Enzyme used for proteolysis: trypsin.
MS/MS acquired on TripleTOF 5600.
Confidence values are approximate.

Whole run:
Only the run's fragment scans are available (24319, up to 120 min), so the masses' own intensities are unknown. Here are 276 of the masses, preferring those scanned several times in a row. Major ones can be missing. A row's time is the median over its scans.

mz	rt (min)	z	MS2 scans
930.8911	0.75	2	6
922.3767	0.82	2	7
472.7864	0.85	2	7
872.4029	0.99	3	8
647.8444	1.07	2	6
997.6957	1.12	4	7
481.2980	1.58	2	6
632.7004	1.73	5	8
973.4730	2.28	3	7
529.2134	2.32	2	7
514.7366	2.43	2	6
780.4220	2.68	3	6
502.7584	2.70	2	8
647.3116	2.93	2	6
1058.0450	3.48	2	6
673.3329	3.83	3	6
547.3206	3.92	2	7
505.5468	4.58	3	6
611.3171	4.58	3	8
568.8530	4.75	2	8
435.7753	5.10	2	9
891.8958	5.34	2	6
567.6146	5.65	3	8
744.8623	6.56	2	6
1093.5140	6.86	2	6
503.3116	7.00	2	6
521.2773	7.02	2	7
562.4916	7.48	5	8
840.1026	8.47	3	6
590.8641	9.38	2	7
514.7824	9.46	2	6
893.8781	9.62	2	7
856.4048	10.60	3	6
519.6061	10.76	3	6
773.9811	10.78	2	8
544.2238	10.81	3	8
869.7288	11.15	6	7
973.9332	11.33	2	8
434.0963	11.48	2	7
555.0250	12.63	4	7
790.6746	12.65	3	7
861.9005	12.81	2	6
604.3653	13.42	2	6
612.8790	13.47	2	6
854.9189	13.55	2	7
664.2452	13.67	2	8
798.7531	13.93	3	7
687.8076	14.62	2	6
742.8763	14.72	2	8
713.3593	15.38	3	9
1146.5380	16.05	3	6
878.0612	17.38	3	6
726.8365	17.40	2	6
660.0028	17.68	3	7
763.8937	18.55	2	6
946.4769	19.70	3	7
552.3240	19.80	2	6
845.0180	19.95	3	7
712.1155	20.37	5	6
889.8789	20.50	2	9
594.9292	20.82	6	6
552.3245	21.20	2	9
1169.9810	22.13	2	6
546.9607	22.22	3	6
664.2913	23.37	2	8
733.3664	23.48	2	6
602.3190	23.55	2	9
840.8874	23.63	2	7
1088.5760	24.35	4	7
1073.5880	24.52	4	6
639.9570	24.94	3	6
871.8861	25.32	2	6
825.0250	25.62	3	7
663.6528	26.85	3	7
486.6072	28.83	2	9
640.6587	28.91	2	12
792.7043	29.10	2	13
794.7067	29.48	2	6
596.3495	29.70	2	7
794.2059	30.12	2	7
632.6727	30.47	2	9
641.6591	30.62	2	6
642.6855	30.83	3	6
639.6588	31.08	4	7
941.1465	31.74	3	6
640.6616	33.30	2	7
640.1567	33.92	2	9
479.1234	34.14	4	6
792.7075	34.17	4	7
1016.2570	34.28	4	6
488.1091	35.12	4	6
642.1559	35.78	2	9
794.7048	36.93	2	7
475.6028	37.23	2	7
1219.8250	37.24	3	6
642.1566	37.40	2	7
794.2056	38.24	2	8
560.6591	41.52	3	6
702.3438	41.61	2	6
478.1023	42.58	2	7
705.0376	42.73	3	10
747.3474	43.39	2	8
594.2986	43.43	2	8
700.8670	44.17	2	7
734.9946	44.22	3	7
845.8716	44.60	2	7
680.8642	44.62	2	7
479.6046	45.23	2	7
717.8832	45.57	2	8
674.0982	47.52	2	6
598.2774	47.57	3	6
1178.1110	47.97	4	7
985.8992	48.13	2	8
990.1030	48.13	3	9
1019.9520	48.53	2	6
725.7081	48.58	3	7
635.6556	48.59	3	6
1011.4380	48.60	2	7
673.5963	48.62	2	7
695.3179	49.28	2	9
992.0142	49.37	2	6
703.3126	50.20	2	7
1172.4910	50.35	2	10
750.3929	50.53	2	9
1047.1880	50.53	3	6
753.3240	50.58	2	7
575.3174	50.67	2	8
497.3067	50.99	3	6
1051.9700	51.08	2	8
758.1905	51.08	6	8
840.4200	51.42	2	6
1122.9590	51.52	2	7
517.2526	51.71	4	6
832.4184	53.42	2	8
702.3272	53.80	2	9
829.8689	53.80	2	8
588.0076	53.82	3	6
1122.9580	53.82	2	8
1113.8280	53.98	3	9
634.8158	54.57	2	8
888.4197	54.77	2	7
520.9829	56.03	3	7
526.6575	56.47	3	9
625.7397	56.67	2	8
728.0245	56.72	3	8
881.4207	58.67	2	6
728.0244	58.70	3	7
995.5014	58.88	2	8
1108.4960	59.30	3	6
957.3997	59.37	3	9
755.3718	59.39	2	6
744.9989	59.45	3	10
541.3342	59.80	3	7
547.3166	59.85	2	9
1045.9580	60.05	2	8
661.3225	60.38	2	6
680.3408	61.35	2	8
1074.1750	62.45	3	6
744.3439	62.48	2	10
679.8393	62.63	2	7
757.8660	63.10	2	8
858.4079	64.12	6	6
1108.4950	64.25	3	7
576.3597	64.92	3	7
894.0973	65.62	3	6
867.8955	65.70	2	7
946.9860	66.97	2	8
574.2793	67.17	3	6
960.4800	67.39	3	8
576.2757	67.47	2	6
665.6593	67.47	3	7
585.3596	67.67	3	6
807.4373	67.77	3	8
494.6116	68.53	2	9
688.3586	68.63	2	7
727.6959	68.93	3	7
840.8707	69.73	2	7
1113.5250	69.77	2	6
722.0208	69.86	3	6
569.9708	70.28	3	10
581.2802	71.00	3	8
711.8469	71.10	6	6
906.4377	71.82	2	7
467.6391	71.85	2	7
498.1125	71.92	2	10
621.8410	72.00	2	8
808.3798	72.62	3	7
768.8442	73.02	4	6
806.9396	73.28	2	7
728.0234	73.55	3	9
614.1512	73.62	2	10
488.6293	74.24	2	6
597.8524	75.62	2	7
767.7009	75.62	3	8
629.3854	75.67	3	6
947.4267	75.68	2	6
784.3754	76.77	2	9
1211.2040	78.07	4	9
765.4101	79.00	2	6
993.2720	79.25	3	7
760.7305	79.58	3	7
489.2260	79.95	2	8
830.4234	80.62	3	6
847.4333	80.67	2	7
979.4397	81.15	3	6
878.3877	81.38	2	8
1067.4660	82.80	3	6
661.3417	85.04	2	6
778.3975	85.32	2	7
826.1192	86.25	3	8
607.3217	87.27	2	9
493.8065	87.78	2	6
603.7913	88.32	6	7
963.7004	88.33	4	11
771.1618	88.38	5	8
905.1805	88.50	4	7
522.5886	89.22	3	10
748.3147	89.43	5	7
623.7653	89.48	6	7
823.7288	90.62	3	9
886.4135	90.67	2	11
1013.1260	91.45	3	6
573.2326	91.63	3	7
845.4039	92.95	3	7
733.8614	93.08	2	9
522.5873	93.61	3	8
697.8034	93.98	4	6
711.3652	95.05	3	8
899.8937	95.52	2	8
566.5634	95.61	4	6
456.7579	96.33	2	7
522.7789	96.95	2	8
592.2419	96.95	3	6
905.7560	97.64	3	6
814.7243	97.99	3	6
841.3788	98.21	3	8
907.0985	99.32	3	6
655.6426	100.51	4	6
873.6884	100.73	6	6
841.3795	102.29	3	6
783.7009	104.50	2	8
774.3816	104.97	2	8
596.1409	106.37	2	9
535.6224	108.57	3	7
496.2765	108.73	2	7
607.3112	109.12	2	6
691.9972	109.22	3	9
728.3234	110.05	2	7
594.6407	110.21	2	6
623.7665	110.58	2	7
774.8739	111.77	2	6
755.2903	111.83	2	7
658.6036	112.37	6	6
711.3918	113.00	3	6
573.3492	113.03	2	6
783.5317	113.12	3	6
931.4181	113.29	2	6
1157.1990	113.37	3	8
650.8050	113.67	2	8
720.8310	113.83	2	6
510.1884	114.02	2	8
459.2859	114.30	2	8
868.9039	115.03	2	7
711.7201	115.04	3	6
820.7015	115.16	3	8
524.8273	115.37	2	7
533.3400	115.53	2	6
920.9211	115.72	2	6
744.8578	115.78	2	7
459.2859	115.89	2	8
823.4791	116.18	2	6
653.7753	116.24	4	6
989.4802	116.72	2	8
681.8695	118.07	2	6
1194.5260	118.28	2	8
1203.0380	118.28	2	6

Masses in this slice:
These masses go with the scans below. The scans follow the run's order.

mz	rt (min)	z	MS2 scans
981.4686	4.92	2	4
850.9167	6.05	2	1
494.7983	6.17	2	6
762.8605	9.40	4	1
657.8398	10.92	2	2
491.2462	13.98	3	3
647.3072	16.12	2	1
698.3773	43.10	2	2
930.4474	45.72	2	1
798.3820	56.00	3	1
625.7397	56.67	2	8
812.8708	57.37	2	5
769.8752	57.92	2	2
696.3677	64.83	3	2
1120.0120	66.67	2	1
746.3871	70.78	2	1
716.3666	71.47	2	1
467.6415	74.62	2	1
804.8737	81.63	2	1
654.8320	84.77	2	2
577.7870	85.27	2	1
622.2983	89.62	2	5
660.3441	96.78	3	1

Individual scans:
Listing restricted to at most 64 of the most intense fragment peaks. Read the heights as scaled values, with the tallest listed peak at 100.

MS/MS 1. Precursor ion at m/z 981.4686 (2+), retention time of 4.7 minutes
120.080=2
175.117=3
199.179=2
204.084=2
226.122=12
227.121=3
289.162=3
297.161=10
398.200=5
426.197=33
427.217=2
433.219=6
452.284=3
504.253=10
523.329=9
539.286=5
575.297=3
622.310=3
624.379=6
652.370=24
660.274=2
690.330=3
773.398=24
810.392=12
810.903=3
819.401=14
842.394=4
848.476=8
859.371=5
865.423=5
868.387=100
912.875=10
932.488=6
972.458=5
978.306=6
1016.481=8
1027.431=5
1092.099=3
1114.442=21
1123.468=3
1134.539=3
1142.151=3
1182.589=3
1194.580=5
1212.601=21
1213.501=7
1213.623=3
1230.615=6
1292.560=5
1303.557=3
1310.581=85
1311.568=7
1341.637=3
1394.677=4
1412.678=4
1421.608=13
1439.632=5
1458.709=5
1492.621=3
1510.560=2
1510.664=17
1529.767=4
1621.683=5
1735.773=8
Shortlist:
1. ILPQAEPVSSS[Phospho]PTAASGNR	85%
2. ILPQAEPVSS[Phospho]SPTAASGNR	10%
The site of the modification is ambiguous.
Fragment matches for the first candidate:
120.080=2 [?]
175.117=3 [y1]
199.179=2 [a2]
204.084=2 [?]
226.122=12 [internal PQ]
227.121=3 [?]
289.162=3 [y2]
297.161=10 [?]
398.200=5 [?]
426.197=33 [internal PQAE]
427.217=2 [?]
433.219=6 [y4]
452.284=3 [b4]
504.253=10 [y5]
523.329=9 [b5]
539.286=5 [?]
575.297=3 [y6]
622.310=3 [?]
624.379=6 [a6]
652.370=24 [b6]
660.274=2 [?]
690.330=3 [?]
773.398=24 [y8]
810.392=12 [?]
810.903=3 [?]
819.401=14 [y17-H3PO4++]
842.394=4 [?]
848.476=8 [b8]
859.371=5 [y17-H2O++]
865.423=5 [?]
868.387=100 [y17++]
912.875=10 [?]
932.488=6 [p-H3PO4++]
972.458=5 [p-H2O++]
978.306=6 [?]
1016.481=8 [y11-H3PO4]
1027.431=5 [y10]
1092.099=3 [?]
1114.442=21 [y11]
1123.468=3 [?]
1134.539=3 [?]
1142.151=3 [?]
1182.589=3 [?]
1194.580=5 [?]
1212.601=21 [y13-H3PO4]
1213.501=7 [y12]
1213.623=3 [?]
1230.615=6 [?]
1292.560=5 [y13-H2O]
1303.557=3 [?]
1310.581=85 [y13]
1311.568=7 [?]
1341.637=3 [y14-H3PO4]
1394.677=4 [?]
1412.678=4 [y15-H3PO4]
1421.608=13 [y14-H2O]
1439.632=5 [y14]
1458.709=5 [b14]
1492.621=3 [y15-H2O]
1510.560=2 [?]
1510.664=17 [y15]
1529.767=4 [?]
1621.683=5 [y16-NH3]
1735.773=8 [y17]

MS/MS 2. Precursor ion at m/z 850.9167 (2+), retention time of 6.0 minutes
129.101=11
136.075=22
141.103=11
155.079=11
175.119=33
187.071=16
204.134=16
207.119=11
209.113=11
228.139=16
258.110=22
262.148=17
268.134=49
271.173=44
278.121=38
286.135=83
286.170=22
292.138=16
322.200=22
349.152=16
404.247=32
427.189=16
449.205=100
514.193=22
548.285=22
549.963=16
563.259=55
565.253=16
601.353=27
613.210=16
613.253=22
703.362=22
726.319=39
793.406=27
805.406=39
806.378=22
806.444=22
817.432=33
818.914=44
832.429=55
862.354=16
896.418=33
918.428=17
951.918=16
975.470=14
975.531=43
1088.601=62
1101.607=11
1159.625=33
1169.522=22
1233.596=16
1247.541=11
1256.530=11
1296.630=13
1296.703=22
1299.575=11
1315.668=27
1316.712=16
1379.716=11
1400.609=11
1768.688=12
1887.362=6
Shortlist:
1. DAAM[Oxidation]HALGLTGDQTVGK	99%
Fragment matches:
129.101=11 [y1-H2O]
136.075=22 [?]
141.103=11 [?]
155.079=11 [?]
175.119=33 [?]
187.071=16 [b2]
204.134=16 [y2]
207.119=11 [?]
209.113=11 [?]
228.139=16 [?]
258.110=22 [b3]
262.148=17 [?]
268.134=49 [?]
271.173=44 [?]
278.121=38 [?]
286.135=83 [?]
286.170=22 [?]
292.138=16 [?]
322.200=22 [?]
349.152=16 [?]
404.247=32 [y4]
427.189=16 [?]
449.205=100 [?]
514.193=22 [?]
548.285=22 [?]
549.963=16 [?]
563.259=55 [?]
565.253=16 [?]
601.353=27 [?]
613.210=16 [?]
613.253=22 [?]
703.362=22 [?]
726.319=39 [b7]
793.406=27 [y16++]
805.406=39 [y8]
806.378=22 [?]
806.444=22 [?]
817.432=33 [?]
818.914=44 [p-CH4SO++]
832.429=55 [b9-CH4SO]
862.354=16 [?]
896.418=33 [b9]
918.428=17 [?]
951.918=16 [?]
975.470=14 [?]
975.531=43 [?]
1088.601=62 [y11]
1101.607=11 [?]
1159.625=33 [y12]
1169.522=22 [b12]
1233.596=16 [?]
1247.541=11 [?]
1256.530=11 [?]
1296.630=13 [?]
1296.703=22 [y13]
1299.575=11 [?]
1315.668=27 [?]
1316.712=16 [?]
1379.716=11 [?]
1400.609=11 [?]
1768.688=12 [?]
1887.362=6 [?]

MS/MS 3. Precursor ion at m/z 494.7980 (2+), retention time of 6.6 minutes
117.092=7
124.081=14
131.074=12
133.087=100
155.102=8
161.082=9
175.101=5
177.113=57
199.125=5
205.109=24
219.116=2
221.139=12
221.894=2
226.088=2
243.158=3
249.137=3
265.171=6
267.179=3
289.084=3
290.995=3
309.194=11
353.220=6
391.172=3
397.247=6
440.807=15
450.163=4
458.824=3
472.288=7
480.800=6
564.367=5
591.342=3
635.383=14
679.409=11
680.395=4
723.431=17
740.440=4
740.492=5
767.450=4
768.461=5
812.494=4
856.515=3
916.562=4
Shortlist: none found

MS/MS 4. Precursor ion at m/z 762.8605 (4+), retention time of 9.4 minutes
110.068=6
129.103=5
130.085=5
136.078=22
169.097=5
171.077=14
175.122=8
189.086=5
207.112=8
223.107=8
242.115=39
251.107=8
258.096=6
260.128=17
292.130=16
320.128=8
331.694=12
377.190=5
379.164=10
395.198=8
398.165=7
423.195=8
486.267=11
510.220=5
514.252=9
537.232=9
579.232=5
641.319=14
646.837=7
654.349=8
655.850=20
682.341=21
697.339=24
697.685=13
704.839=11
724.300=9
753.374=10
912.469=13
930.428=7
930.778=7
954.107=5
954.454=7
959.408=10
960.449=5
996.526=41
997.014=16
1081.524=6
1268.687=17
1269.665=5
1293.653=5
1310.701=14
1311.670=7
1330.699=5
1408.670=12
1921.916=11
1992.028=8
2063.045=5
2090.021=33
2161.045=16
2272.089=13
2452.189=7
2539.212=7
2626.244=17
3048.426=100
Shortlist:
1. TSAYSSYQAPAPAAHHPPAQVSS[Phospho]PSFRR	70%
2. TSAYSSYQAPAPAAHHPPAQVS[Phospho]SPSFRR	15%
The site of the modification is ambiguous.
Fragment matches for the first candidate:
110.068=6 [immonium H]
129.103=5 [?]
130.085=5 [?]
136.078=22 [immonium Y]
169.097=5 [internal AP]
171.077=14 [b2-H2O]
175.122=8 [y1]
189.086=5 [b2]
207.112=8 [?]
223.107=8 [?]
242.115=39 [b3-H2O]
251.107=8 [?]
258.096=6 [?]
260.128=17 [b3]
292.130=16 [internal YQ]
320.128=8 [?]
331.694=12 [y5++]
377.190=5 [?]
379.164=10 [internal SYQ]
395.198=8 [?]
398.165=7 [?]
423.195=8 [b4]
486.267=11 [?]
510.220=5 [b5]
514.252=9 [internal PAAHH]
537.232=9 [?]
579.232=5 [b6-H2O]
641.319=14 [y17+++]
646.837=7 [?]
654.349=8 [?]
655.850=20 [y12-H3PO4++]
682.341=21 [?]
697.339=24 [y19+++]
697.685=13 [?]
704.839=11 [y12++]
724.300=9 [?]
753.374=10 [?]
912.469=13 [y17-H3PO4++]
930.428=7 [y25+++]
930.778=7 [?]
954.107=5 [y26+++]
954.454=7 [?]
959.408=10 [b9]
960.449=5 [?]
996.526=41 [y19-H3PO4++]
997.014=16 [?]
1081.524=6 [?]
1268.687=17 [?]
1269.665=5 [?]
1293.653=5 [?]
1310.701=14 [y12-H3PO4]
1311.670=7 [?]
1330.699=5 [?]
1408.670=12 [y12]
1921.916=11 [y17]
1992.028=8 [y19-H3PO4]
2063.045=5 [y20-H3PO4]
2090.021=33 [y19]
2161.045=16 [y20]
2272.089=13 [y21-NH3]
2452.189=7 [y22]
2539.212=7 [y23]
2626.244=17 [y24]
3048.426=100 [p]

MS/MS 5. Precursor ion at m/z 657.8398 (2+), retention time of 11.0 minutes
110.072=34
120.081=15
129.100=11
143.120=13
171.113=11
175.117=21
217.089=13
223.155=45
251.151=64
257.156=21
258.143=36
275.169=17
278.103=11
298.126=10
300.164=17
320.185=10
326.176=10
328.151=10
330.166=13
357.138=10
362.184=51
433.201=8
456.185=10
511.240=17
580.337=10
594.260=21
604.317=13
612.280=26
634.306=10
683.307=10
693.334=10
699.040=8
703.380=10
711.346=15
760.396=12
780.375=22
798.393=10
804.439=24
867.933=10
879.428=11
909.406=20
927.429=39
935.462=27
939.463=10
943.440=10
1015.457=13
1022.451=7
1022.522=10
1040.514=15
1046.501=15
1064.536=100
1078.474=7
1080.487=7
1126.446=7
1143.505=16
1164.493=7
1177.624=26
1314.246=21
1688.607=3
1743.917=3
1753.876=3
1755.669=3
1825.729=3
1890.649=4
Shortlist:
1. HIEMTVSELQK	99%
Fragment matches:
110.072=34 [immonium H]
120.081=15 [?]
129.100=11 [?]
143.120=13 [?]
171.113=11 [?]
175.117=21 [?]
217.089=13 [?]
223.155=45 [a2]
251.151=64 [b2]
257.156=21 [?]
258.143=36 [y2-NH3]
275.169=17 [y2]
278.103=11 [?]
298.126=10 [?]
300.164=17 [?]
320.185=10 [?]
326.176=10 [?]
328.151=10 [?]
330.166=13 [internal SEL]
357.138=10 [?]
362.184=51 [b3-H2O]
433.201=8 [?]
456.185=10 [?]
511.240=17 [b4]
580.337=10 [?]
594.260=21 [b5-H2O]
604.317=13 [?]
612.280=26 [b5]
634.306=10 [?]
683.307=10 [?]
693.334=10 [b6-H2O]
699.040=8 [?]
703.380=10 [?]
711.346=15 [b6]
760.396=12 [?]
780.375=22 [b7-H2O]
798.393=10 [b7]
804.439=24 [y7]
867.933=10 [?]
879.428=11 [?]
909.406=20 [b8-H2O]
927.429=39 [b8]
935.462=27 [?]
939.463=10 [?]
943.440=10 [?]
1015.457=13 [?]
1022.451=7 [?]
1022.522=10 [b9-H2O]
1040.514=15 [b9]
1046.501=15 [y9-H2O]
1064.536=100 [y9]
1078.474=7 [?]
1080.487=7 [?]
1126.446=7 [?]
1143.505=16 [?]
1164.493=7 [?]
1177.624=26 [y10]
1314.246=21 [?]
1688.607=3 [?]
1743.917=3 [?]
1753.876=3 [?]
1755.669=3 [?]
1825.729=3 [?]
1890.649=4 [?]

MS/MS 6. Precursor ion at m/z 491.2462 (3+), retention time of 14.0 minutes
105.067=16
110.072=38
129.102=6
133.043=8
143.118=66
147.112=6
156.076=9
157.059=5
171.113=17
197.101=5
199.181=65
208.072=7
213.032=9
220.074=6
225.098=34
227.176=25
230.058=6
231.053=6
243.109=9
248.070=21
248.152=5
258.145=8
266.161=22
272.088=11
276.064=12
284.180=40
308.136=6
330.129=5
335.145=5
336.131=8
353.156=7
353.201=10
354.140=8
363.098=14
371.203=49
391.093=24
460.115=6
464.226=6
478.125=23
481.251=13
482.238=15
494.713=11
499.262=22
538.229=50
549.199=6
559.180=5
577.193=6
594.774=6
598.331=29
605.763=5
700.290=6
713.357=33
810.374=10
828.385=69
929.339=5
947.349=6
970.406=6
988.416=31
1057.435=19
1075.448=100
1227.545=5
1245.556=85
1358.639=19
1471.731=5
Shortlist:
1. LLGISC[Carbamidomethyl]DDVQSHK	99%
Fragment matches:
105.067=16 [?]
110.072=38 [immonium H]
129.102=6 [y1-H2O]
133.043=8 [immonium C(cam)]
143.118=66 [internal LG-CO]
147.112=6 [y1]
156.076=9 [?]
157.059=5 [?]
171.113=17 [internal LG]
197.101=5 [?]
199.181=65 [a2]
208.072=7 [?]
213.032=9 [?]
220.074=6 [internal SC[Carbamidomethyl]-CO]
225.098=34 [internal SH]
227.176=25 [b2]
230.058=6 [internal SC[Carbamidomethyl]-H2O]
231.053=6 [?]
243.109=9 [?]
248.070=21 [internal SC[Carbamidomethyl]]
248.152=5 [?]
258.145=8 [internal GIS]
266.161=22 [y2-H2O]
272.088=11 [?]
276.064=12 [internal C[Carbamidomethyl]D]
284.180=40 [?]
308.136=6 [?]
330.129=5 [internal DDV]
335.145=5 [internal QSH-H2O]
336.131=8 [?]
353.156=7 [internal QSH]
353.201=10 [?]
354.140=8 [?]
363.098=14 [internal SC[Carbamidomethyl]D]
371.203=49 [y3]
391.093=24 [internal C[Carbamidomethyl]DD]
460.115=6 [?]
464.226=6 [?]
478.125=23 [internal SC[Carbamidomethyl]DD]
481.251=13 [y4-H2O]
482.238=15 [y4-NH3]
494.713=11 [y8++]
499.262=22 [y4]
538.229=50 [y9++]
549.199=6 [?]
559.180=5 [?]
577.193=6 [?]
594.774=6 [y10++]
598.331=29 [y5]
605.763=5 [?]
700.290=6 [?]
713.357=33 [y6]
810.374=10 [y7-H2O]
828.385=69 [y7]
929.339=5 [?]
947.349=6 [?]
970.406=6 [y8-H2O]
988.416=31 [y8]
1057.435=19 [y9-H2O]
1075.448=100 [y9]
1227.545=5 [y11-H2O]
1245.556=85 [y11]
1358.639=19 [y12]
1471.731=5 [p]

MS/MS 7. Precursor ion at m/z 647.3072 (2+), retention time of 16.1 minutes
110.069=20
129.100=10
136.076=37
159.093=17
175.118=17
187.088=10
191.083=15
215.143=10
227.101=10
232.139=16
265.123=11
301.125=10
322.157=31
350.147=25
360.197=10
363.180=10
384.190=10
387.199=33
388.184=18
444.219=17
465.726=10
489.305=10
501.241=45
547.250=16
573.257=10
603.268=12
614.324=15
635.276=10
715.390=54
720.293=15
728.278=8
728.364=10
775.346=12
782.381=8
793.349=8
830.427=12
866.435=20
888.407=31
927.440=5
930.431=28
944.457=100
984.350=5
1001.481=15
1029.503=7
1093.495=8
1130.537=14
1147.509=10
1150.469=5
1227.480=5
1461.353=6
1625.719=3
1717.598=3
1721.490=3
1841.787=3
Shortlist:
1. YWNDPETLQK	99%
Fragment matches:
110.069=20 [?]
129.100=10 [y1-H2O]
136.076=37 [immonium Y]
159.093=17 [immonium W]
175.118=17 [?]
187.088=10 [?]
191.083=15 [?]
215.143=10 [?]
227.101=10 [?]
232.139=16 [?]
265.123=11 [?]
301.125=10 [?]
322.157=31 [a2]
350.147=25 [b2]
360.197=10 [?]
363.180=10 [?]
384.190=10 [?]
387.199=33 [?]
388.184=18 [?]
444.219=17 [?]
465.726=10 [?]
489.305=10 [y4]
501.241=45 [?]
547.250=16 [?]
573.257=10 [?]
603.268=12 [?]
614.324=15 [?]
635.276=10 [?]
715.390=54 [y6]
720.293=15 [?]
728.278=8 [?]
728.364=10 [?]
775.346=12 [?]
782.381=8 [?]
793.349=8 [?]
830.427=12 [y7]
866.435=20 [?]
888.407=31 [?]
927.440=5 [y8-NH3]
930.431=28 [?]
944.457=100 [y8]
984.350=5 [?]
1001.481=15 [?]
1029.503=7 [?]
1093.495=8 [?]
1130.537=14 [y9]
1147.509=10 [b9]
1150.469=5 [?]
1227.480=5 [?]
1461.353=6 [?]
1625.719=3 [?]
1717.598=3 [?]
1721.490=3 [?]
1841.787=3 [?]

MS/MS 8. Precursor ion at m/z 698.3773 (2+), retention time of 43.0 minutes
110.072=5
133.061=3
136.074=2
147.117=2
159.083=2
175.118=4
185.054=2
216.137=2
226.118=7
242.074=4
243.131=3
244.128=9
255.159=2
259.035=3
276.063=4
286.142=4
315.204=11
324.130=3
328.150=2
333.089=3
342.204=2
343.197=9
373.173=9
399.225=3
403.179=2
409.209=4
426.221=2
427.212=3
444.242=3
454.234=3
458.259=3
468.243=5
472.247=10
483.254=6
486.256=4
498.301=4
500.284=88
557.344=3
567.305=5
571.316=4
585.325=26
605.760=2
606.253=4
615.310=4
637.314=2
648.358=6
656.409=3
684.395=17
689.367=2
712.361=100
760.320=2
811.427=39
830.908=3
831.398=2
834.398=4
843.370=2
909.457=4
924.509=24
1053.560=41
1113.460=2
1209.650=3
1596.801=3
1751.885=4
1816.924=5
Shortlist:
1. VSGVEIVPDPVER	99%
Fragment matches:
110.072=5 [?]
133.061=3 [?]
136.074=2 [?]
147.117=2 [?]
159.083=2 [?]
175.118=4 [y1]
185.054=2 [?]
216.137=2 [a3]
226.118=7 [b3-H2O]
242.074=4 [?]
243.131=3 [?]
244.128=9 [b3]
255.159=2 [?]
259.035=3 [?]
276.063=4 [?]
286.142=4 [internal GVE]
315.204=11 [a4]
324.130=3 [?]
328.150=2 [?]
333.089=3 [?]
342.204=2 [internal VEI]
343.197=9 [b4]
373.173=9 [internal SGVE]
399.225=3 [internal GVEI]
403.179=2 [?]
409.209=4 [internal VPDP]
426.221=2 [?]
427.212=3 [?]
444.242=3 [a5]
454.234=3 [b5-H2O]
458.259=3 [?]
468.243=5 [?]
472.247=10 [b5]
483.254=6 [y4-NH3]
486.256=4 [?]
498.301=4 [?]
500.284=88 [y4]
557.344=3 [?]
567.305=5 [b6-H2O]
571.316=4 [?]
585.325=26 [b6]
605.760=2 [?]
606.253=4 [?]
615.310=4 [y5]
637.314=2 [?]
648.358=6 [?]
656.409=3 [?]
684.395=17 [b7]
689.367=2 [p-H2O++]
712.361=100 [y6]
760.320=2 [?]
811.427=39 [y7]
830.908=3 [?]
831.398=2 [?]
834.398=4 [?]
843.370=2 [?]
909.457=4 [?]
924.509=24 [y8]
1053.560=41 [y9]
1113.460=2 [?]
1209.650=3 [y11]
1596.801=3 [?]
1751.885=4 [?]
1816.924=5 [?]

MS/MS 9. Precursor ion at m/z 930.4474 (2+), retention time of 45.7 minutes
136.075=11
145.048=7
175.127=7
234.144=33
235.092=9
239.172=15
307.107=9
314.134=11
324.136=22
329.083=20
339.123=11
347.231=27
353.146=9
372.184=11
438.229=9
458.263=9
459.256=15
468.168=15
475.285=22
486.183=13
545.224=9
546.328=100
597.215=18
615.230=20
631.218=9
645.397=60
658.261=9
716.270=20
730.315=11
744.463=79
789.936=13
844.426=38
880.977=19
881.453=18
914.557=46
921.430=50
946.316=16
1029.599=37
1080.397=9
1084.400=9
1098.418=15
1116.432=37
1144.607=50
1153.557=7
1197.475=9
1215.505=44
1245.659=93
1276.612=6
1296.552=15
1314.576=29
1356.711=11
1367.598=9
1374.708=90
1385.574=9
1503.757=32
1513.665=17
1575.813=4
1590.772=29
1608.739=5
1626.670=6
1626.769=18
Shortlist:
1. DGPSEETDDGIVVAQISK	99%
Fragment matches:
136.075=11 [?]
145.048=7 [?]
175.127=7 [?]
234.144=33 [y2]
235.092=9 [?]
239.172=15 [?]
307.107=9 [?]
314.134=11 [internal PSE]
324.136=22 [?]
329.083=20 [?]
339.123=11 [?]
347.231=27 [y3]
353.146=9 [?]
372.184=11 [?]
438.229=9 [?]
458.263=9 [y4-NH3]
459.256=15 [?]
468.168=15 [b5-H2O]
475.285=22 [y4]
486.183=13 [b5]
545.224=9 [?]
546.328=100 [y5]
597.215=18 [b6-H2O]
615.230=20 [b6]
631.218=9 [?]
645.397=60 [y6]
658.261=9 [?]
716.270=20 [b7]
730.315=11 [?]
744.463=79 [y7]
789.936=13 [?]
844.426=38 [y16++]
880.977=19 [?]
881.453=18 [?]
914.557=46 [y9]
921.430=50 [p-H2O++]
946.316=16 [b9]
1029.599=37 [y10]
1080.397=9 [?]
1084.400=9 [?]
1098.418=15 [b11-H2O]
1116.432=37 [b11]
1144.607=50 [y11]
1153.557=7 [?]
1197.475=9 [b12-H2O]
1215.505=44 [b12]
1245.659=93 [y12]
1276.612=6 [?]
1296.552=15 [b13-H2O]
1314.576=29 [b13]
1356.711=11 [y13-H2O]
1367.598=9 [b14-H2O]
1374.708=90 [y13]
1385.574=9 [?]
1503.757=32 [y14]
1513.665=17 [b15]
1575.813=4 [?]
1590.772=29 [y15]
1608.739=5 [b16-H2O]
1626.670=6 [?]
1626.769=18 [b16]

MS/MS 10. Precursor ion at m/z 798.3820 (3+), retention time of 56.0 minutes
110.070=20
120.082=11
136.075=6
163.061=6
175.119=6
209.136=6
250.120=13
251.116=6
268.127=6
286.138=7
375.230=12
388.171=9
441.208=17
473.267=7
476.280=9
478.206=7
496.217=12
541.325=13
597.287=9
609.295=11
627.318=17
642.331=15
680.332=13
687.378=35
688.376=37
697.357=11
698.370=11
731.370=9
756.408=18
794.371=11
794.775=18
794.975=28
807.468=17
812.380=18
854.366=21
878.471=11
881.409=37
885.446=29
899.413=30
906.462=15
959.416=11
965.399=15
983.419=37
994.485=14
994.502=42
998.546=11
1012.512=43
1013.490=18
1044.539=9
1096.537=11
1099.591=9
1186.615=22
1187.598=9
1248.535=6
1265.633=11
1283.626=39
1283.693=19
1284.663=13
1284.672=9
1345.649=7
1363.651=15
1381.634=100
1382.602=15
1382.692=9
Shortlist:
1. SSHTTIANSLPSTLES[Phospho]PNTSIR	99%
Fragment matches:
110.070=20 [immonium H]
120.082=11 [?]
136.075=6 [?]
163.061=6 [?]
175.119=6 [y1]
209.136=6 [?]
250.120=13 [?]
251.116=6 [?]
268.127=6 [internal PST-H2O]
286.138=7 [internal PST]
375.230=12 [y3]
388.171=9 [?]
441.208=17 [b9-H2O++]
473.267=7 [?]
476.280=9 [y4]
478.206=7 [?]
496.217=12 [b5-H2O]
541.325=13 [?]
597.287=9 [?]
609.295=11 [b6-H2O]
627.318=17 [b6]
642.331=15 [y12-H3PO4++]
680.332=13 [b7-H2O]
687.378=35 [y6]
688.376=37 [?]
697.357=11 [b14-NH3++]
698.370=11 [?]
731.370=9 [?]
756.408=18 [y7-H3PO4]
794.371=11 [b8-H2O]
794.775=18 [?]
794.975=28 [?]
807.468=17 [?]
812.380=18 [b8]
854.366=21 [y7]
878.471=11 [?]
881.409=37 [b9-H2O]
885.446=29 [y8-H3PO4]
899.413=30 [b9]
906.462=15 [?]
959.416=11 [b18++]
965.399=15 [y8-H2O]
983.419=37 [y8]
994.485=14 [?]
994.502=42 [b10-H2O]
998.546=11 [y9-H3PO4]
1012.512=43 [b10]
1013.490=18 [?]
1044.539=9 [?]
1096.537=11 [?]
1099.591=9 [y10-H3PO4]
1186.615=22 [y11-H3PO4]
1187.598=9 [?]
1248.535=6 [?]
1265.633=11 [?]
1283.626=39 [?]
1283.693=19 [?]
1284.663=13 [?]
1284.672=9 [?]
1345.649=7 [?]
1363.651=15 [y12-H2O]
1381.634=100 [y12]
1382.602=15 [?]
1382.692=9 [?]

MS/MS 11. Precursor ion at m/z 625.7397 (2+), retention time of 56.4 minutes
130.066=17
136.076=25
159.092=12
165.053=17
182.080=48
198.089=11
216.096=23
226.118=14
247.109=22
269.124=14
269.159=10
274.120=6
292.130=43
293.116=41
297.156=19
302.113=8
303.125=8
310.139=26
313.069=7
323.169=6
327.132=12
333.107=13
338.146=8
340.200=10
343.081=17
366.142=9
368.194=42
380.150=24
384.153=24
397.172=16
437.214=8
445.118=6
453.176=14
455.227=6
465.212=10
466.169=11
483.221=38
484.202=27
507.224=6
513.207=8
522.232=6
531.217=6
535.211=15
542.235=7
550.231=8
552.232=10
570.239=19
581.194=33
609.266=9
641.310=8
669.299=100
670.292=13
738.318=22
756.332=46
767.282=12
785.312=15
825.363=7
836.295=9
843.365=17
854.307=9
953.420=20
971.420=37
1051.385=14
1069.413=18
Shortlist:
1. VGS[Phospho]AADWSSQY	99%
Fragment matches:
130.066=17 [?]
136.076=25 [immonium Y]
159.092=12 [immonium W]
165.053=17 [?]
182.080=48 [y1]
198.089=11 [internal SQ-H2O]
216.096=23 [internal SQ]
226.118=14 [b3-H3PO4]
247.109=22 [?]
269.124=14 [?]
269.159=10 [?]
274.120=6 [internal WS]
292.130=43 [y2-H2O]
293.116=41 [y2-NH3]
297.156=19 [b4-H3PO4]
302.113=8 [internal DW]
303.125=8 [?]
310.139=26 [y2]
313.069=7 [?]
323.169=6 [?]
327.132=12 [?]
333.107=13 [?]
338.146=8 [?]
340.200=10 [?]
343.081=17 [?]
366.142=9 [?]
368.194=42 [b5-H3PO4]
380.150=24 [y3-NH3]
384.153=24 [?]
397.172=16 [y3]
437.214=8 [?]
445.118=6 [?]
453.176=14 [?]
455.227=6 [?]
465.212=10 [?]
466.169=11 [b5]
483.221=38 [b6-H3PO4]
484.202=27 [y4]
507.224=6 [?]
513.207=8 [?]
522.232=6 [?]
531.217=6 [?]
535.211=15 [?]
542.235=7 [?]
550.231=8 [?]
552.232=10 [?]
570.239=19 [?]
581.194=33 [b6]
609.266=9 [?]
641.310=8 [?]
669.299=100 [b7-H3PO4]
670.292=13 [y5]
738.318=22 [?]
756.332=46 [b8-H3PO4]
767.282=12 [b7]
785.312=15 [y6]
825.363=7 [?]
836.295=9 [b8-H2O]
843.365=17 [b9-H3PO4]
854.307=9 [b8]
953.420=20 [?]
971.420=37 [b10-H3PO4]
1051.385=14 [b10-H2O]
1069.413=18 [b10]

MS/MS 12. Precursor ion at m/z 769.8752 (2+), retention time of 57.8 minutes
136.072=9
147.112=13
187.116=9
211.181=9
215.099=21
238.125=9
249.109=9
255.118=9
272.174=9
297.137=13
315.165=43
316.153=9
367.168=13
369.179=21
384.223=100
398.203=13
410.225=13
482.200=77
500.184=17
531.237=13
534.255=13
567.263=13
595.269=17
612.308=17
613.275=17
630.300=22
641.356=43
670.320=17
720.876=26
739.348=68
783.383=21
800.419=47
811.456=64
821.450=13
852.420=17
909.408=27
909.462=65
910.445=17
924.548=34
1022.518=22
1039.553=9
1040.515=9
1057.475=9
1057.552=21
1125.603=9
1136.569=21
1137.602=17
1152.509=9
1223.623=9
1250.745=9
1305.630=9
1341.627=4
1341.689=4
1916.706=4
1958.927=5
Shortlist:
1. VDTSNLGIGSLPS[Phospho]AK	99%
Fragment matches:
136.072=9 [?]
147.112=13 [y1]
187.116=9 [?]
211.181=9 [?]
215.099=21 [b2]
238.125=9 [?]
249.109=9 [?]
255.118=9 [?]
272.174=9 [?]
297.137=13 [?]
315.165=43 [internal SNL]
316.153=9 [b3]
367.168=13 [?]
369.179=21 [?]
384.223=100 [y4-H3PO4]
398.203=13 [?]
410.225=13 [?]
482.200=77 [y4]
500.184=17 [?]
531.237=13 [?]
534.255=13 [?]
567.263=13 [?]
595.269=17 [?]
612.308=17 [y12++]
613.275=17 [b6-NH3]
630.300=22 [b6]
641.356=43 [y7-H3PO4]
670.320=17 [?]
720.876=26 [p-H3PO4++]
739.348=68 [y7]
783.383=21 [b8-NH3]
800.419=47 [b8]
811.456=64 [y9-H3PO4]
821.450=13 [?]
852.420=17 [y8]
909.408=27 [?]
909.462=65 [y9]
910.445=17 [?]
924.548=34 [y10-H3PO4]
1022.518=22 [y10]
1039.553=9 [b11-H2O]
1040.515=9 [b11-NH3]
1057.475=9 [?]
1057.552=21 [b11]
1125.603=9 [?]
1136.569=21 [y11]
1137.602=17 [?]
1152.509=9 [?]
1223.623=9 [y12]
1250.745=9 [?]
1305.630=9 [?]
1341.627=4 [?]
1341.689=4 [y14-H3PO4]
1916.706=4 [?]
1958.927=5 [?]

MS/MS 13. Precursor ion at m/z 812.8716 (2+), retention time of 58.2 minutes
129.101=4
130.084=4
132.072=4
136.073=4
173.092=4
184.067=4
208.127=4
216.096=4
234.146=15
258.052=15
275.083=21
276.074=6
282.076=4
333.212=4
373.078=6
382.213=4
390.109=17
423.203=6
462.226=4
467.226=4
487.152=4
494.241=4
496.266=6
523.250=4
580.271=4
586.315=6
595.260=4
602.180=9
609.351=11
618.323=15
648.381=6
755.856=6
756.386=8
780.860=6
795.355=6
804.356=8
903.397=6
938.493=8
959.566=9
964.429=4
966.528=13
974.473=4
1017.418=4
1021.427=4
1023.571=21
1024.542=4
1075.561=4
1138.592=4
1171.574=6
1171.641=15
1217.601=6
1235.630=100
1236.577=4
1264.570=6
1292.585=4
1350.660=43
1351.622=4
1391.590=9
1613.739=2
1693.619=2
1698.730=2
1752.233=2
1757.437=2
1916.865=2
Shortlist:
1. NC[Carbamidomethyl]DPDGPLM[Oxidation]LYVSK	99%
Fragment matches:
129.101=4 [y1-H2O]
130.084=4 [y1-NH3]
132.072=4 [?]
136.073=4 [immonium Y]
173.092=4 [?]
184.067=4 [?]
208.127=4 [?]
216.096=4 [?]
234.146=15 [y2]
258.052=15 [b2-NH3]
275.083=21 [b2]
276.074=6 [?]
282.076=4 [?]
333.212=4 [y3]
373.078=6 [b3-NH3]
382.213=4 [?]
390.109=17 [b3]
423.203=6 [?]
462.226=4 [?]
467.226=4 [?]
487.152=4 [b4]
494.241=4 [?]
496.266=6 [?]
523.250=4 [?]
580.271=4 [?]
586.315=6 [?]
595.260=4 [?]
602.180=9 [b5]
609.351=11 [y5]
618.323=15 [y11++]
648.381=6 [?]
755.856=6 [y13++]
756.386=8 [y6]
780.860=6 [?]
795.355=6 [?]
804.356=8 [p-NH3++]
903.397=6 [?]
938.493=8 [?]
959.566=9 [?]
964.429=4 [?]
966.528=13 [y8]
974.473=4 [?]
1017.418=4 [?]
1021.427=4 [?]
1023.571=21 [y9]
1024.542=4 [?]
1075.561=4 [?]
1138.592=4 [y10]
1171.574=6 [?]
1171.641=15 [y11-CH4SO]
1217.601=6 [y11-H2O]
1235.630=100 [y11]
1236.577=4 [?]
1264.570=6 [?]
1292.585=4 [?]
1350.660=43 [y12]
1351.622=4 [?]
1391.590=9 [b12]
1613.739=2 [?]
1693.619=2 [?]
1698.730=2 [?]
1752.233=2 [?]
1757.437=2 [?]
1916.865=2 [?]

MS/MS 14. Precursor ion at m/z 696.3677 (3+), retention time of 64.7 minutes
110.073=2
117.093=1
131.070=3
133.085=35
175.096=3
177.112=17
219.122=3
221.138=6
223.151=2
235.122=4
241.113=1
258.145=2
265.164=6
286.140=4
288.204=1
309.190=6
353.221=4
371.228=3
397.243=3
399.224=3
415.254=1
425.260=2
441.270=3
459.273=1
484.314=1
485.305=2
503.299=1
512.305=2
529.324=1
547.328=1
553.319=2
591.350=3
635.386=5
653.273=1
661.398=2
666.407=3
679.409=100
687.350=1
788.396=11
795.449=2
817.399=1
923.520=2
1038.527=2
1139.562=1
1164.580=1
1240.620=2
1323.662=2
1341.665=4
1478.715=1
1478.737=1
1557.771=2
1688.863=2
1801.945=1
Shortlist:
1. N[Deamidated]GLLLPHTTTDQELQHLR	95%
Fragment matches:
110.073=2 [immonium H]
117.093=1 [?]
131.070=3 [?]
133.085=35 [?]
175.096=3 [?]
177.112=17 [?]
219.122=3 [?]
221.138=6 [?]
223.151=2 [?]
235.122=4 [?]
241.113=1 [?]
258.145=2 [a3]
265.164=6 [?]
286.140=4 [b3]
288.204=1 [y2]
309.190=6 [?]
353.221=4 [?]
371.228=3 [a4]
397.243=3 [?]
399.224=3 [b4]
415.254=1 [?]
425.260=2 [y3]
441.270=3 [?]
459.273=1 [?]
484.314=1 [a5]
485.305=2 [?]
503.299=1 [?]
512.305=2 [b5]
529.324=1 [?]
547.328=1 [?]
553.319=2 [y4]
591.350=3 [b6-H2O]
635.386=5 [?]
653.273=1 [?]
661.398=2 [?]
666.407=3 [y5]
679.409=100 [?]
687.350=1 [?]
788.396=11 [y13++]
795.449=2 [y6]
817.399=1 [?]
923.520=2 [y7]
1038.527=2 [y8]
1139.562=1 [y9]
1164.580=1 [b11]
1240.620=2 [y10]
1323.662=2 [y11-H2O]
1341.665=4 [y11]
1478.715=1 [?]
1478.737=1 [y12]
1557.771=2 [y13-H2O]
1688.863=2 [y14]
1801.945=1 [y15]

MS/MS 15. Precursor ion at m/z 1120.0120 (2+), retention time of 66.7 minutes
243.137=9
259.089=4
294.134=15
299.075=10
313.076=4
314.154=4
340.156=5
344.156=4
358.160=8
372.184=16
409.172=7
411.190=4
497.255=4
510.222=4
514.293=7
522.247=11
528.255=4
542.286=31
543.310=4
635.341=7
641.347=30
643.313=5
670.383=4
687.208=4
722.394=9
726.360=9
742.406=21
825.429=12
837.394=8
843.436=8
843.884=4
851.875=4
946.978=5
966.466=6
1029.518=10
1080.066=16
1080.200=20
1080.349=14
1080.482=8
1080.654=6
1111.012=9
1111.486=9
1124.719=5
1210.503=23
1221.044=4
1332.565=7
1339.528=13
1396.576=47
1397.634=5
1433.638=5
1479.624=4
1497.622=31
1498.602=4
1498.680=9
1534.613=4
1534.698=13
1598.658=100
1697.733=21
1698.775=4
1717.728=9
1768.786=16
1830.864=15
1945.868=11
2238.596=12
Shortlist:
1. LEEVAVTTGEEDEDSLLDM[Oxidation]K	99%
Fragment matches:
243.137=9 [b2]
259.089=4 [?]
294.134=15 [?]
299.075=10 [?]
313.076=4 [?]
314.154=4 [?]
340.156=5 [?]
344.156=4 [?]
358.160=8 [internal EEV]
372.184=16 [?]
409.172=7 [y3]
411.190=4 [?]
497.255=4 [?]
510.222=4 [?]
514.293=7 [?]
522.247=11 [?]
528.255=4 [?]
542.286=31 [b5]
543.310=4 [?]
635.341=7 [y5]
641.347=30 [b6]
643.313=5 [?]
670.383=4 [?]
687.208=4 [?]
722.394=9 [?]
726.360=9 [?]
742.406=21 [b7]
825.429=12 [b8-H2O]
837.394=8 [y7]
843.436=8 [b8]
843.884=4 [?]
851.875=4 [?]
946.978=5 [?]
966.466=6 [?]
1029.518=10 [b10]
1080.066=16 [?]
1080.200=20 [?]
1080.349=14 [?]
1080.482=8 [?]
1080.654=6 [?]
1111.012=9 [p-H2O++]
1111.486=9 [p-NH3++]
1124.719=5 [?]
1210.503=23 [y10]
1221.044=4 [?]
1332.565=7 [?]
1339.528=13 [?]
1396.576=47 [y12]
1397.634=5 [?]
1433.638=5 [?]
1479.624=4 [y13-H2O]
1497.622=31 [y13]
1498.602=4 [?]
1498.680=9 [?]
1534.613=4 [?]
1534.698=13 [?]
1598.658=100 [y14]
1697.733=21 [y15]
1698.775=4 [?]
1717.728=9 [?]
1768.786=16 [y16]
1830.864=15 [b17]
1945.868=11 [b18]
2238.596=12 [?]

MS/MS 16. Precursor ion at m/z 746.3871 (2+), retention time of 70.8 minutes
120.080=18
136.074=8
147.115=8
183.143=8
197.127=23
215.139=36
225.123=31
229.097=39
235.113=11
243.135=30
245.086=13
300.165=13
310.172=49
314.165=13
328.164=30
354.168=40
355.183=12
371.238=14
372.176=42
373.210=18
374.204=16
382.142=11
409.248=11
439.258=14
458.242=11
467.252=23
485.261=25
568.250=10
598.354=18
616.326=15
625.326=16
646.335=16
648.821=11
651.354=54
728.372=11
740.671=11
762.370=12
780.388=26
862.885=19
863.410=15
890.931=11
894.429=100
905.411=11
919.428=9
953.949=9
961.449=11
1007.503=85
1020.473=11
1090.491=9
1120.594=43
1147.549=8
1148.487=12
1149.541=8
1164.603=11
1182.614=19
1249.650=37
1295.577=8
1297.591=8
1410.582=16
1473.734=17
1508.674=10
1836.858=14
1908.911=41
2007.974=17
Shortlist:
1. ELELLNEGANVYK	99%
Fragment matches:
120.080=18 [?]
136.074=8 [immonium Y]
147.115=8 [y1]
183.143=8 [?]
197.127=23 [?]
215.139=36 [a2]
225.123=31 [b2-H2O]
229.097=39 [?]
235.113=11 [?]
243.135=30 [b2]
245.086=13 [?]
300.165=13 [?]
310.172=49 [y2]
314.165=13 [?]
328.164=30 [?]
354.168=40 [b3-H2O]
355.183=12 [?]
371.238=14 [?]
372.176=42 [b3]
373.210=18 [?]
374.204=16 [?]
382.142=11 [?]
409.248=11 [y3]
439.258=14 [?]
458.242=11 [?]
467.252=23 [b4-H2O]
485.261=25 [b4]
568.250=10 [?]
598.354=18 [b5]
616.326=15 [y11-H2O++]
625.326=16 [y11++]
646.335=16 [?]
648.821=11 [?]
651.354=54 [y6]
728.372=11 [?]
740.671=11 [?]
762.370=12 [y7-H2O]
780.388=26 [y7]
862.885=19 [?]
863.410=15 [?]
890.931=11 [?]
894.429=100 [y8]
905.411=11 [?]
919.428=9 [?]
953.949=9 [?]
961.449=11 [?]
1007.503=85 [y9]
1020.473=11 [?]
1090.491=9 [?]
1120.594=43 [y10]
1147.549=8 [?]
1148.487=12 [?]
1149.541=8 [?]
1164.603=11 [b11-H2O]
1182.614=19 [b11]
1249.650=37 [y11]
1295.577=8 [?]
1297.591=8 [?]
1410.582=16 [?]
1473.734=17 [?]
1508.674=10 [?]
1836.858=14 [?]
1908.911=41 [?]
2007.974=17 [?]
Likely co-fragmented peptide: NNVALDVVDFGETDDEKPEK/3 at m/z 745.35, with 328.164 is b3, 373.210 is y3, 961.449 is y8, 1090.491 is y9, 1508.674 is y13

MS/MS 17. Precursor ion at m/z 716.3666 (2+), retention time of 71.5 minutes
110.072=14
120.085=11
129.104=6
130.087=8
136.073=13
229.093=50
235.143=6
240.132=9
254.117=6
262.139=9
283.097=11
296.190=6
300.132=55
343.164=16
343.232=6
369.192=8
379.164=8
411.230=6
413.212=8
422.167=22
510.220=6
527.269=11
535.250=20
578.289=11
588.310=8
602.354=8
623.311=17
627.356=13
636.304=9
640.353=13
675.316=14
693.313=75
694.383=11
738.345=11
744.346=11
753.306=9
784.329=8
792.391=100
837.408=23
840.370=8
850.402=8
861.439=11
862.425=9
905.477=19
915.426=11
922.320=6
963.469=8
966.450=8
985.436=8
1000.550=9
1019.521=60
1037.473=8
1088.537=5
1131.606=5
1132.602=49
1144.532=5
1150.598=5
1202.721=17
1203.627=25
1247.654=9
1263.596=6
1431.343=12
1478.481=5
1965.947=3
Shortlist:
1. NNALNIVGTLC[Carbamidomethyl]DK	99%
Fragment matches:
110.072=14 [?]
120.085=11 [?]
129.104=6 [y1-H2O]
130.087=8 [y1-NH3]
136.073=13 [?]
229.093=50 [b2]
235.143=6 [?]
240.132=9 [?]
254.117=6 [?]
262.139=9 [y2]
283.097=11 [?]
296.190=6 [?]
300.132=55 [b3]
343.164=16 [?]
343.232=6 [?]
369.192=8 [?]
379.164=8 [?]
411.230=6 [?]
413.212=8 [b4]
422.167=22 [y3]
510.220=6 [?]
527.269=11 [?]
535.250=20 [y4]
578.289=11 [?]
588.310=8 [?]
602.354=8 [?]
623.311=17 [b6-NH3]
627.356=13 [?]
636.304=9 [y5]
640.353=13 [b6]
675.316=14 [y6-H2O]
693.313=75 [y6]
694.383=11 [?]
738.345=11 [?]
744.346=11 [?]
753.306=9 [?]
784.329=8 [?]
792.391=100 [y7]
837.408=23 [?]
840.370=8 [?]
850.402=8 [?]
861.439=11 [?]
862.425=9 [?]
905.477=19 [y8]
915.426=11 [?]
922.320=6 [?]
963.469=8 [?]
966.450=8 [?]
985.436=8 [?]
1000.550=9 [?]
1019.521=60 [y9]
1037.473=8 [?]
1088.537=5 [?]
1131.606=5 [?]
1132.602=49 [y10]
1144.532=5 [?]
1150.598=5 [?]
1202.721=17 [?]
1203.627=25 [y11]
1247.654=9 [?]
1263.596=6 [?]
1431.343=12 [?]
1478.481=5 [?]
1965.947=3 [?]

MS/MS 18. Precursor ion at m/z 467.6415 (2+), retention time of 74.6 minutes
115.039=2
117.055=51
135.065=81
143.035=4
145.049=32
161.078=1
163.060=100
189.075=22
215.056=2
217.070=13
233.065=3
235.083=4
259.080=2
Shortlist: unidentified

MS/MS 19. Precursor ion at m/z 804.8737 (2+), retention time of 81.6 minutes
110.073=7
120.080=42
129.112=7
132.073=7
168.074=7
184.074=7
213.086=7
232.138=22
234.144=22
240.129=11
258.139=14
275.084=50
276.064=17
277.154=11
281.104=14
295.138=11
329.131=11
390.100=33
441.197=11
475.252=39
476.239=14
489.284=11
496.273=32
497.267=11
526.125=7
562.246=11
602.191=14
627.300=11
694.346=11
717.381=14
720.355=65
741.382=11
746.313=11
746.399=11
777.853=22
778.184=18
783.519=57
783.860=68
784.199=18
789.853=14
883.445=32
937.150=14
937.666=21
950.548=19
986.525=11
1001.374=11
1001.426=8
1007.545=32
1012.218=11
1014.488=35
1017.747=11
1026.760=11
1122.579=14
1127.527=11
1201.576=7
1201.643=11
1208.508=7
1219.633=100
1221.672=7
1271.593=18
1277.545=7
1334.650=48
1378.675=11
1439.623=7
Relative to scan 13, the neutral mass is about 16.00 Da lighter. Recurring here: that scan's b2, b3, b5 and y2. Shifted by that mass: that scan's y8 to 950.548, y10 to 1122.579, y11 to 1219.633, y12 to 1334.650.
Shortlist:
1. NC[Carbamidomethyl]DPDGPLMLYVSK	99%
Fragment matches:
110.073=7 [?]
120.080=42 [?]
129.112=7 [?]
132.073=7 [?]
168.074=7 [?]
184.074=7 [?]
213.086=7 [?]
232.138=22 [?]
234.144=22 [y2]
240.129=11 [?]
258.139=14 [?]
275.084=50 [b2]
276.064=17 [?]
277.154=11 [?]
281.104=14 [?]
295.138=11 [?]
329.131=11 [?]
390.100=33 [b3]
441.197=11 [?]
475.252=39 [?]
476.239=14 [?]
489.284=11 [?]
496.273=32 [y4]
497.267=11 [?]
526.125=7 [?]
562.246=11 [?]
602.191=14 [b5]
627.300=11 [?]
694.346=11 [?]
717.381=14 [?]
720.355=65 [?]
741.382=11 [?]
746.313=11 [?]
746.399=11 [?]
777.853=22 [?]
778.184=18 [?]
783.519=57 [?]
783.860=68 [?]
784.199=18 [?]
789.853=14 [?]
883.445=32 [?]
937.150=14 [?]
937.666=21 [?]
950.548=19 [y8]
986.525=11 [?]
1001.374=11 [?]
1001.426=8 [?]
1007.545=32 [y9]
1012.218=11 [?]
1014.488=35 [?]
1017.747=11 [?]
1026.760=11 [?]
1122.579=14 [y10]
1127.527=11 [?]
1201.576=7 [?]
1201.643=11 [y11-H2O]
1208.508=7 [?]
1219.633=100 [y11]
1221.672=7 [?]
1271.593=18 [?]
1277.545=7 [?]
1334.650=48 [y12]
1378.675=11 [?]
1439.623=7 [?]

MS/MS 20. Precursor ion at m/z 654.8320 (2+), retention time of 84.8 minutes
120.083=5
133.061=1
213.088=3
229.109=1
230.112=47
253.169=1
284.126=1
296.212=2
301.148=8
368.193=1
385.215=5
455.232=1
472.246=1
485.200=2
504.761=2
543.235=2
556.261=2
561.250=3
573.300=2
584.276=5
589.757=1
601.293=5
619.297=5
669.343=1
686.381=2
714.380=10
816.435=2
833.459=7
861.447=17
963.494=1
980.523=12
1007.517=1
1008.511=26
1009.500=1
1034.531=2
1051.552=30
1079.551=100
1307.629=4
Shortlist:
1. RLDSEIFFAPN	75%
2. RIDSEIFFAPN	25%
Mass alone cannot separate the I and L versions.
Fragment matches for the first candidate:
120.083=5 [immonium F]
133.061=1 [y1]
213.088=3 [y2-NH3]
229.109=1 [?]
230.112=47 [y2]
253.169=1 [b2-NH3]
284.126=1 [y3-NH3]
296.212=2 [?]
301.148=8 [y3]
368.193=1 [b3-NH3]
385.215=5 [b3]
455.232=1 [b4-NH3]
472.246=1 [b4]
485.200=2 [?]
504.761=2 [b8++]
543.235=2 [?]
556.261=2 [?]
561.250=3 [?]
573.300=2 [a5]
584.276=5 [b5-NH3]
589.757=1 [?]
601.293=5 [b5]
619.297=5 [?]
669.343=1 [?]
686.381=2 [a6]
714.380=10 [b6]
816.435=2 [?]
833.459=7 [?]
861.447=17 [b7]
963.494=1 [?]
980.523=12 [a8]
1007.517=1 [?]
1008.511=26 [b8]
1009.500=1 [?]
1034.531=2 [?]
1051.552=30 [a9]
1079.551=100 [b9]
1307.629=4 [?]

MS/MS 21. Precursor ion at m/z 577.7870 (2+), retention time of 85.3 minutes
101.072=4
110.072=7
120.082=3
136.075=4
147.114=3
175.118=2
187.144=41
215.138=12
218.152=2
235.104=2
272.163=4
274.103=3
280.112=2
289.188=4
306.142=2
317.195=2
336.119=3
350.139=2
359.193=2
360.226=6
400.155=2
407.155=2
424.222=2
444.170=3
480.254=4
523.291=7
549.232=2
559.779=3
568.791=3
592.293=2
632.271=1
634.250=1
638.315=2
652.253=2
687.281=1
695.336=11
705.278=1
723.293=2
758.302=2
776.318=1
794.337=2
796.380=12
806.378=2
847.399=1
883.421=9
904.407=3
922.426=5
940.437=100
Shortlist:
1. TLGSTGDYAAAK	99%
Fragment matches:
101.072=4 [?]
110.072=7 [?]
120.082=3 [?]
136.075=4 [immonium Y]
147.114=3 [y1]
175.118=2 [?]
187.144=41 [a2]
215.138=12 [b2]
218.152=2 [y2]
235.104=2 [?]
272.163=4 [b3]
274.103=3 [internal TGD]
280.112=2 [?]
289.188=4 [y3]
306.142=2 [?]
317.195=2 [?]
336.119=3 [internal GDY]
350.139=2 [?]
359.193=2 [b4]
360.226=6 [y4]
400.155=2 [?]
407.155=2 [internal GDYA]
424.222=2 [?]
444.170=3 [?]
480.254=4 [?]
523.291=7 [y5]
549.232=2 [?]
559.779=3 [?]
568.791=3 [p-H2O++]
592.293=2 [?]
632.271=1 [?]
634.250=1 [?]
638.315=2 [y6]
652.253=2 [?]
687.281=1 [?]
695.336=11 [y7]
705.278=1 [?]
723.293=2 [?]
758.302=2 [?]
776.318=1 [?]
794.337=2 [?]
796.380=12 [y8]
806.378=2 [?]
847.399=1 [?]
883.421=9 [y9]
904.407=3 [?]
922.426=5 [y10-H2O]
940.437=100 [y10]

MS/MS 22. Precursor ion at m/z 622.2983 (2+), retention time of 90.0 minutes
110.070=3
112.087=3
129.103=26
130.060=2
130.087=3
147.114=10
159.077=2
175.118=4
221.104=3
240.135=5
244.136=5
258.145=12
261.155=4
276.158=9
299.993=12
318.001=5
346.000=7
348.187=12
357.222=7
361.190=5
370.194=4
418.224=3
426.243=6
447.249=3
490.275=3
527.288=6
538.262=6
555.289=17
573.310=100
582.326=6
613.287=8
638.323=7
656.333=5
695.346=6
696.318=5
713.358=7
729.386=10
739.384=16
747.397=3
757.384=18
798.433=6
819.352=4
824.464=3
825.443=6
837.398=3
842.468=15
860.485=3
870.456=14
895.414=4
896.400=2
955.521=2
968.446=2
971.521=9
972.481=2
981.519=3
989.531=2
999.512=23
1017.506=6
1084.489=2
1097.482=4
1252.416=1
Shortlist:
1. RSIS[Phospho]ETTLEK	85%
2. RSISET[Phospho]TLEK	5%
The site of the modification is ambiguous.
Fragment matches for the first candidate:
110.070=3 [?]
112.087=3 [immonium R-NH3]
129.103=26 [y1-H2O]
130.060=2 [?]
130.087=3 [y1-NH3]
147.114=10 [y1]
159.077=2 [?]
175.118=4 [?]
221.104=3 [?]
240.135=5 [?]
244.136=5 [b2]
258.145=12 [y2-H2O]
261.155=4 [?]
276.158=9 [y2]
299.993=12 [?]
318.001=5 [?]
346.000=7 [?]
348.187=12 [?]
357.222=7 [b3]
361.190=5 [?]
370.194=4 [?]
418.224=3 [?]
426.243=6 [b4-H3PO4]
447.249=3 [?]
490.275=3 [?]
527.288=6 [?]
538.262=6 [?]
555.289=17 [b5-H3PO4]
573.310=100 [p-H3PO4++]
582.326=6 [?]
613.287=8 [p-H2O++]
638.323=7 [?]
656.333=5 [b6-H3PO4]
695.346=6 [?]
696.318=5 [?]
713.358=7 [?]
729.386=10 [?]
739.384=16 [?]
747.397=3 [?]
757.384=18 [b7-H3PO4]
798.433=6 [?]
819.352=4 [?]
824.464=3 [?]
825.443=6 [?]
837.398=3 [?]
842.468=15 [?]
860.485=3 [?]
870.456=14 [b8-H3PO4]
895.414=4 [?]
896.400=2 [?]
955.521=2 [?]
968.446=2 [b8]
971.521=9 [?]
972.481=2 [?]
981.519=3 [?]
989.531=2 [y9-H3PO4]
999.512=23 [b9-H3PO4]
1017.506=6 [?]
1084.489=2 [?]
1097.482=4 [b9]
1252.416=1 [?]

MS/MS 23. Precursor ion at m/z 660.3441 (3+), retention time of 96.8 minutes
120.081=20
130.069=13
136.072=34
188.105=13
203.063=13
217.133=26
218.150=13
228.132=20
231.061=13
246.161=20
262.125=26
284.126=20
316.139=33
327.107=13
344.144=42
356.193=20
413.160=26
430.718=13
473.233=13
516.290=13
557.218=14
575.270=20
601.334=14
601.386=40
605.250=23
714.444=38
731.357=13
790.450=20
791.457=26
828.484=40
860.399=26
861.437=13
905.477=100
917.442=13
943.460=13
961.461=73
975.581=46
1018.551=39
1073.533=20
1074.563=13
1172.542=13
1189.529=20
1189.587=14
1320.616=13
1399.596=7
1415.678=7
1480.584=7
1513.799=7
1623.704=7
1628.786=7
Shortlist:
1. YGVKPDAETLDMLNTIAK	90%
Fragment matches:
120.081=20 [?]
130.069=13 [?]
136.072=34 [?]
188.105=13 [?]
203.063=13 [?]
217.133=26 [?]
218.150=13 [y2]
228.132=20 [?]
231.061=13 [?]
246.161=20 [?]
262.125=26 [?]
284.126=20 [internal PDA]
316.139=33 [?]
327.107=13 [?]
344.144=42 [?]
356.193=20 [?]
413.160=26 [?]
430.718=13 [b8++]
473.233=13 [?]
516.290=13 [?]
557.218=14 [?]
575.270=20 [?]
601.334=14 [?]
601.386=40 [?]
605.250=23 [?]
714.444=38 [?]
731.357=13 [?]
790.450=20 [y7]
791.457=26 [?]
828.484=40 [?]
860.399=26 [b8]
861.437=13 [?]
905.477=100 [y8]
917.442=13 [?]
943.460=13 [b9-H2O]
961.461=73 [b9]
975.581=46 [?]
1018.551=39 [y9]
1073.533=20 [?]
1074.563=13 [b10]
1172.542=13 [b11-NH3]
1189.529=20 [?]
1189.587=14 [b11]
1320.616=13 [b12]
1399.596=7 [?]
1415.678=7 [b13-H2O]
1480.584=7 [?]
1513.799=7 [?]
1623.704=7 [?]
1628.786=7 [?]

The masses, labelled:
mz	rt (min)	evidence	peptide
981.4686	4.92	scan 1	ILPQAEPVSSS[Phospho]PTAASGNR (site uncertain)
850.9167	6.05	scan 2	DAAM[Oxidation]HALGLTGDQTVGK
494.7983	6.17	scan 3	unassigned
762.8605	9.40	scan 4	TSAYSSYQAPAPAAHHPPAQVSS[Phospho]PSFRR (site uncertain)
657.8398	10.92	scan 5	HIEMTVSELQK
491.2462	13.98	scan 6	LLGISC[Carbamidomethyl]DDVQSHK
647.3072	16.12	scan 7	YWNDPETLQK
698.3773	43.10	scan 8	VSGVEIVPDPVER
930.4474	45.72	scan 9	DGPSEETDDGIVVAQISK
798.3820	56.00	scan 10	SSHTTIANSLPSTLES[Phospho]PNTSIR
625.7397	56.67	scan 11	VGS[Phospho]AADWSSQY
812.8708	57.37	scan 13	NC[Carbamidomethyl]DPDGPLM[Oxidation]LYVSK
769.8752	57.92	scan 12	VDTSNLGIGSLPS[Phospho]AK
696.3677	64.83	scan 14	N[Deamidated]GLLLPHTTTDQELQHLR
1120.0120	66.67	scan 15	LEEVAVTTGEEDEDSLLDM[Oxidation]K
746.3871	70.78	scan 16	ELELLNEGANVYK
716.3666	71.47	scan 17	NNALNIVGTLC[Carbamidomethyl]DK
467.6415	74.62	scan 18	unassigned
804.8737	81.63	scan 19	NC[Carbamidomethyl]DPDGPLMLYVSK
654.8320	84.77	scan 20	RLDSEIFFAPN (I or L uncertain)
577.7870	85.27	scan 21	TLGSTGDYAAAK
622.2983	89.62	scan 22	RSIS[Phospho]ETTLEK (site uncertain)
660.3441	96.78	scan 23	YGVKPDAETLDMLNTIAK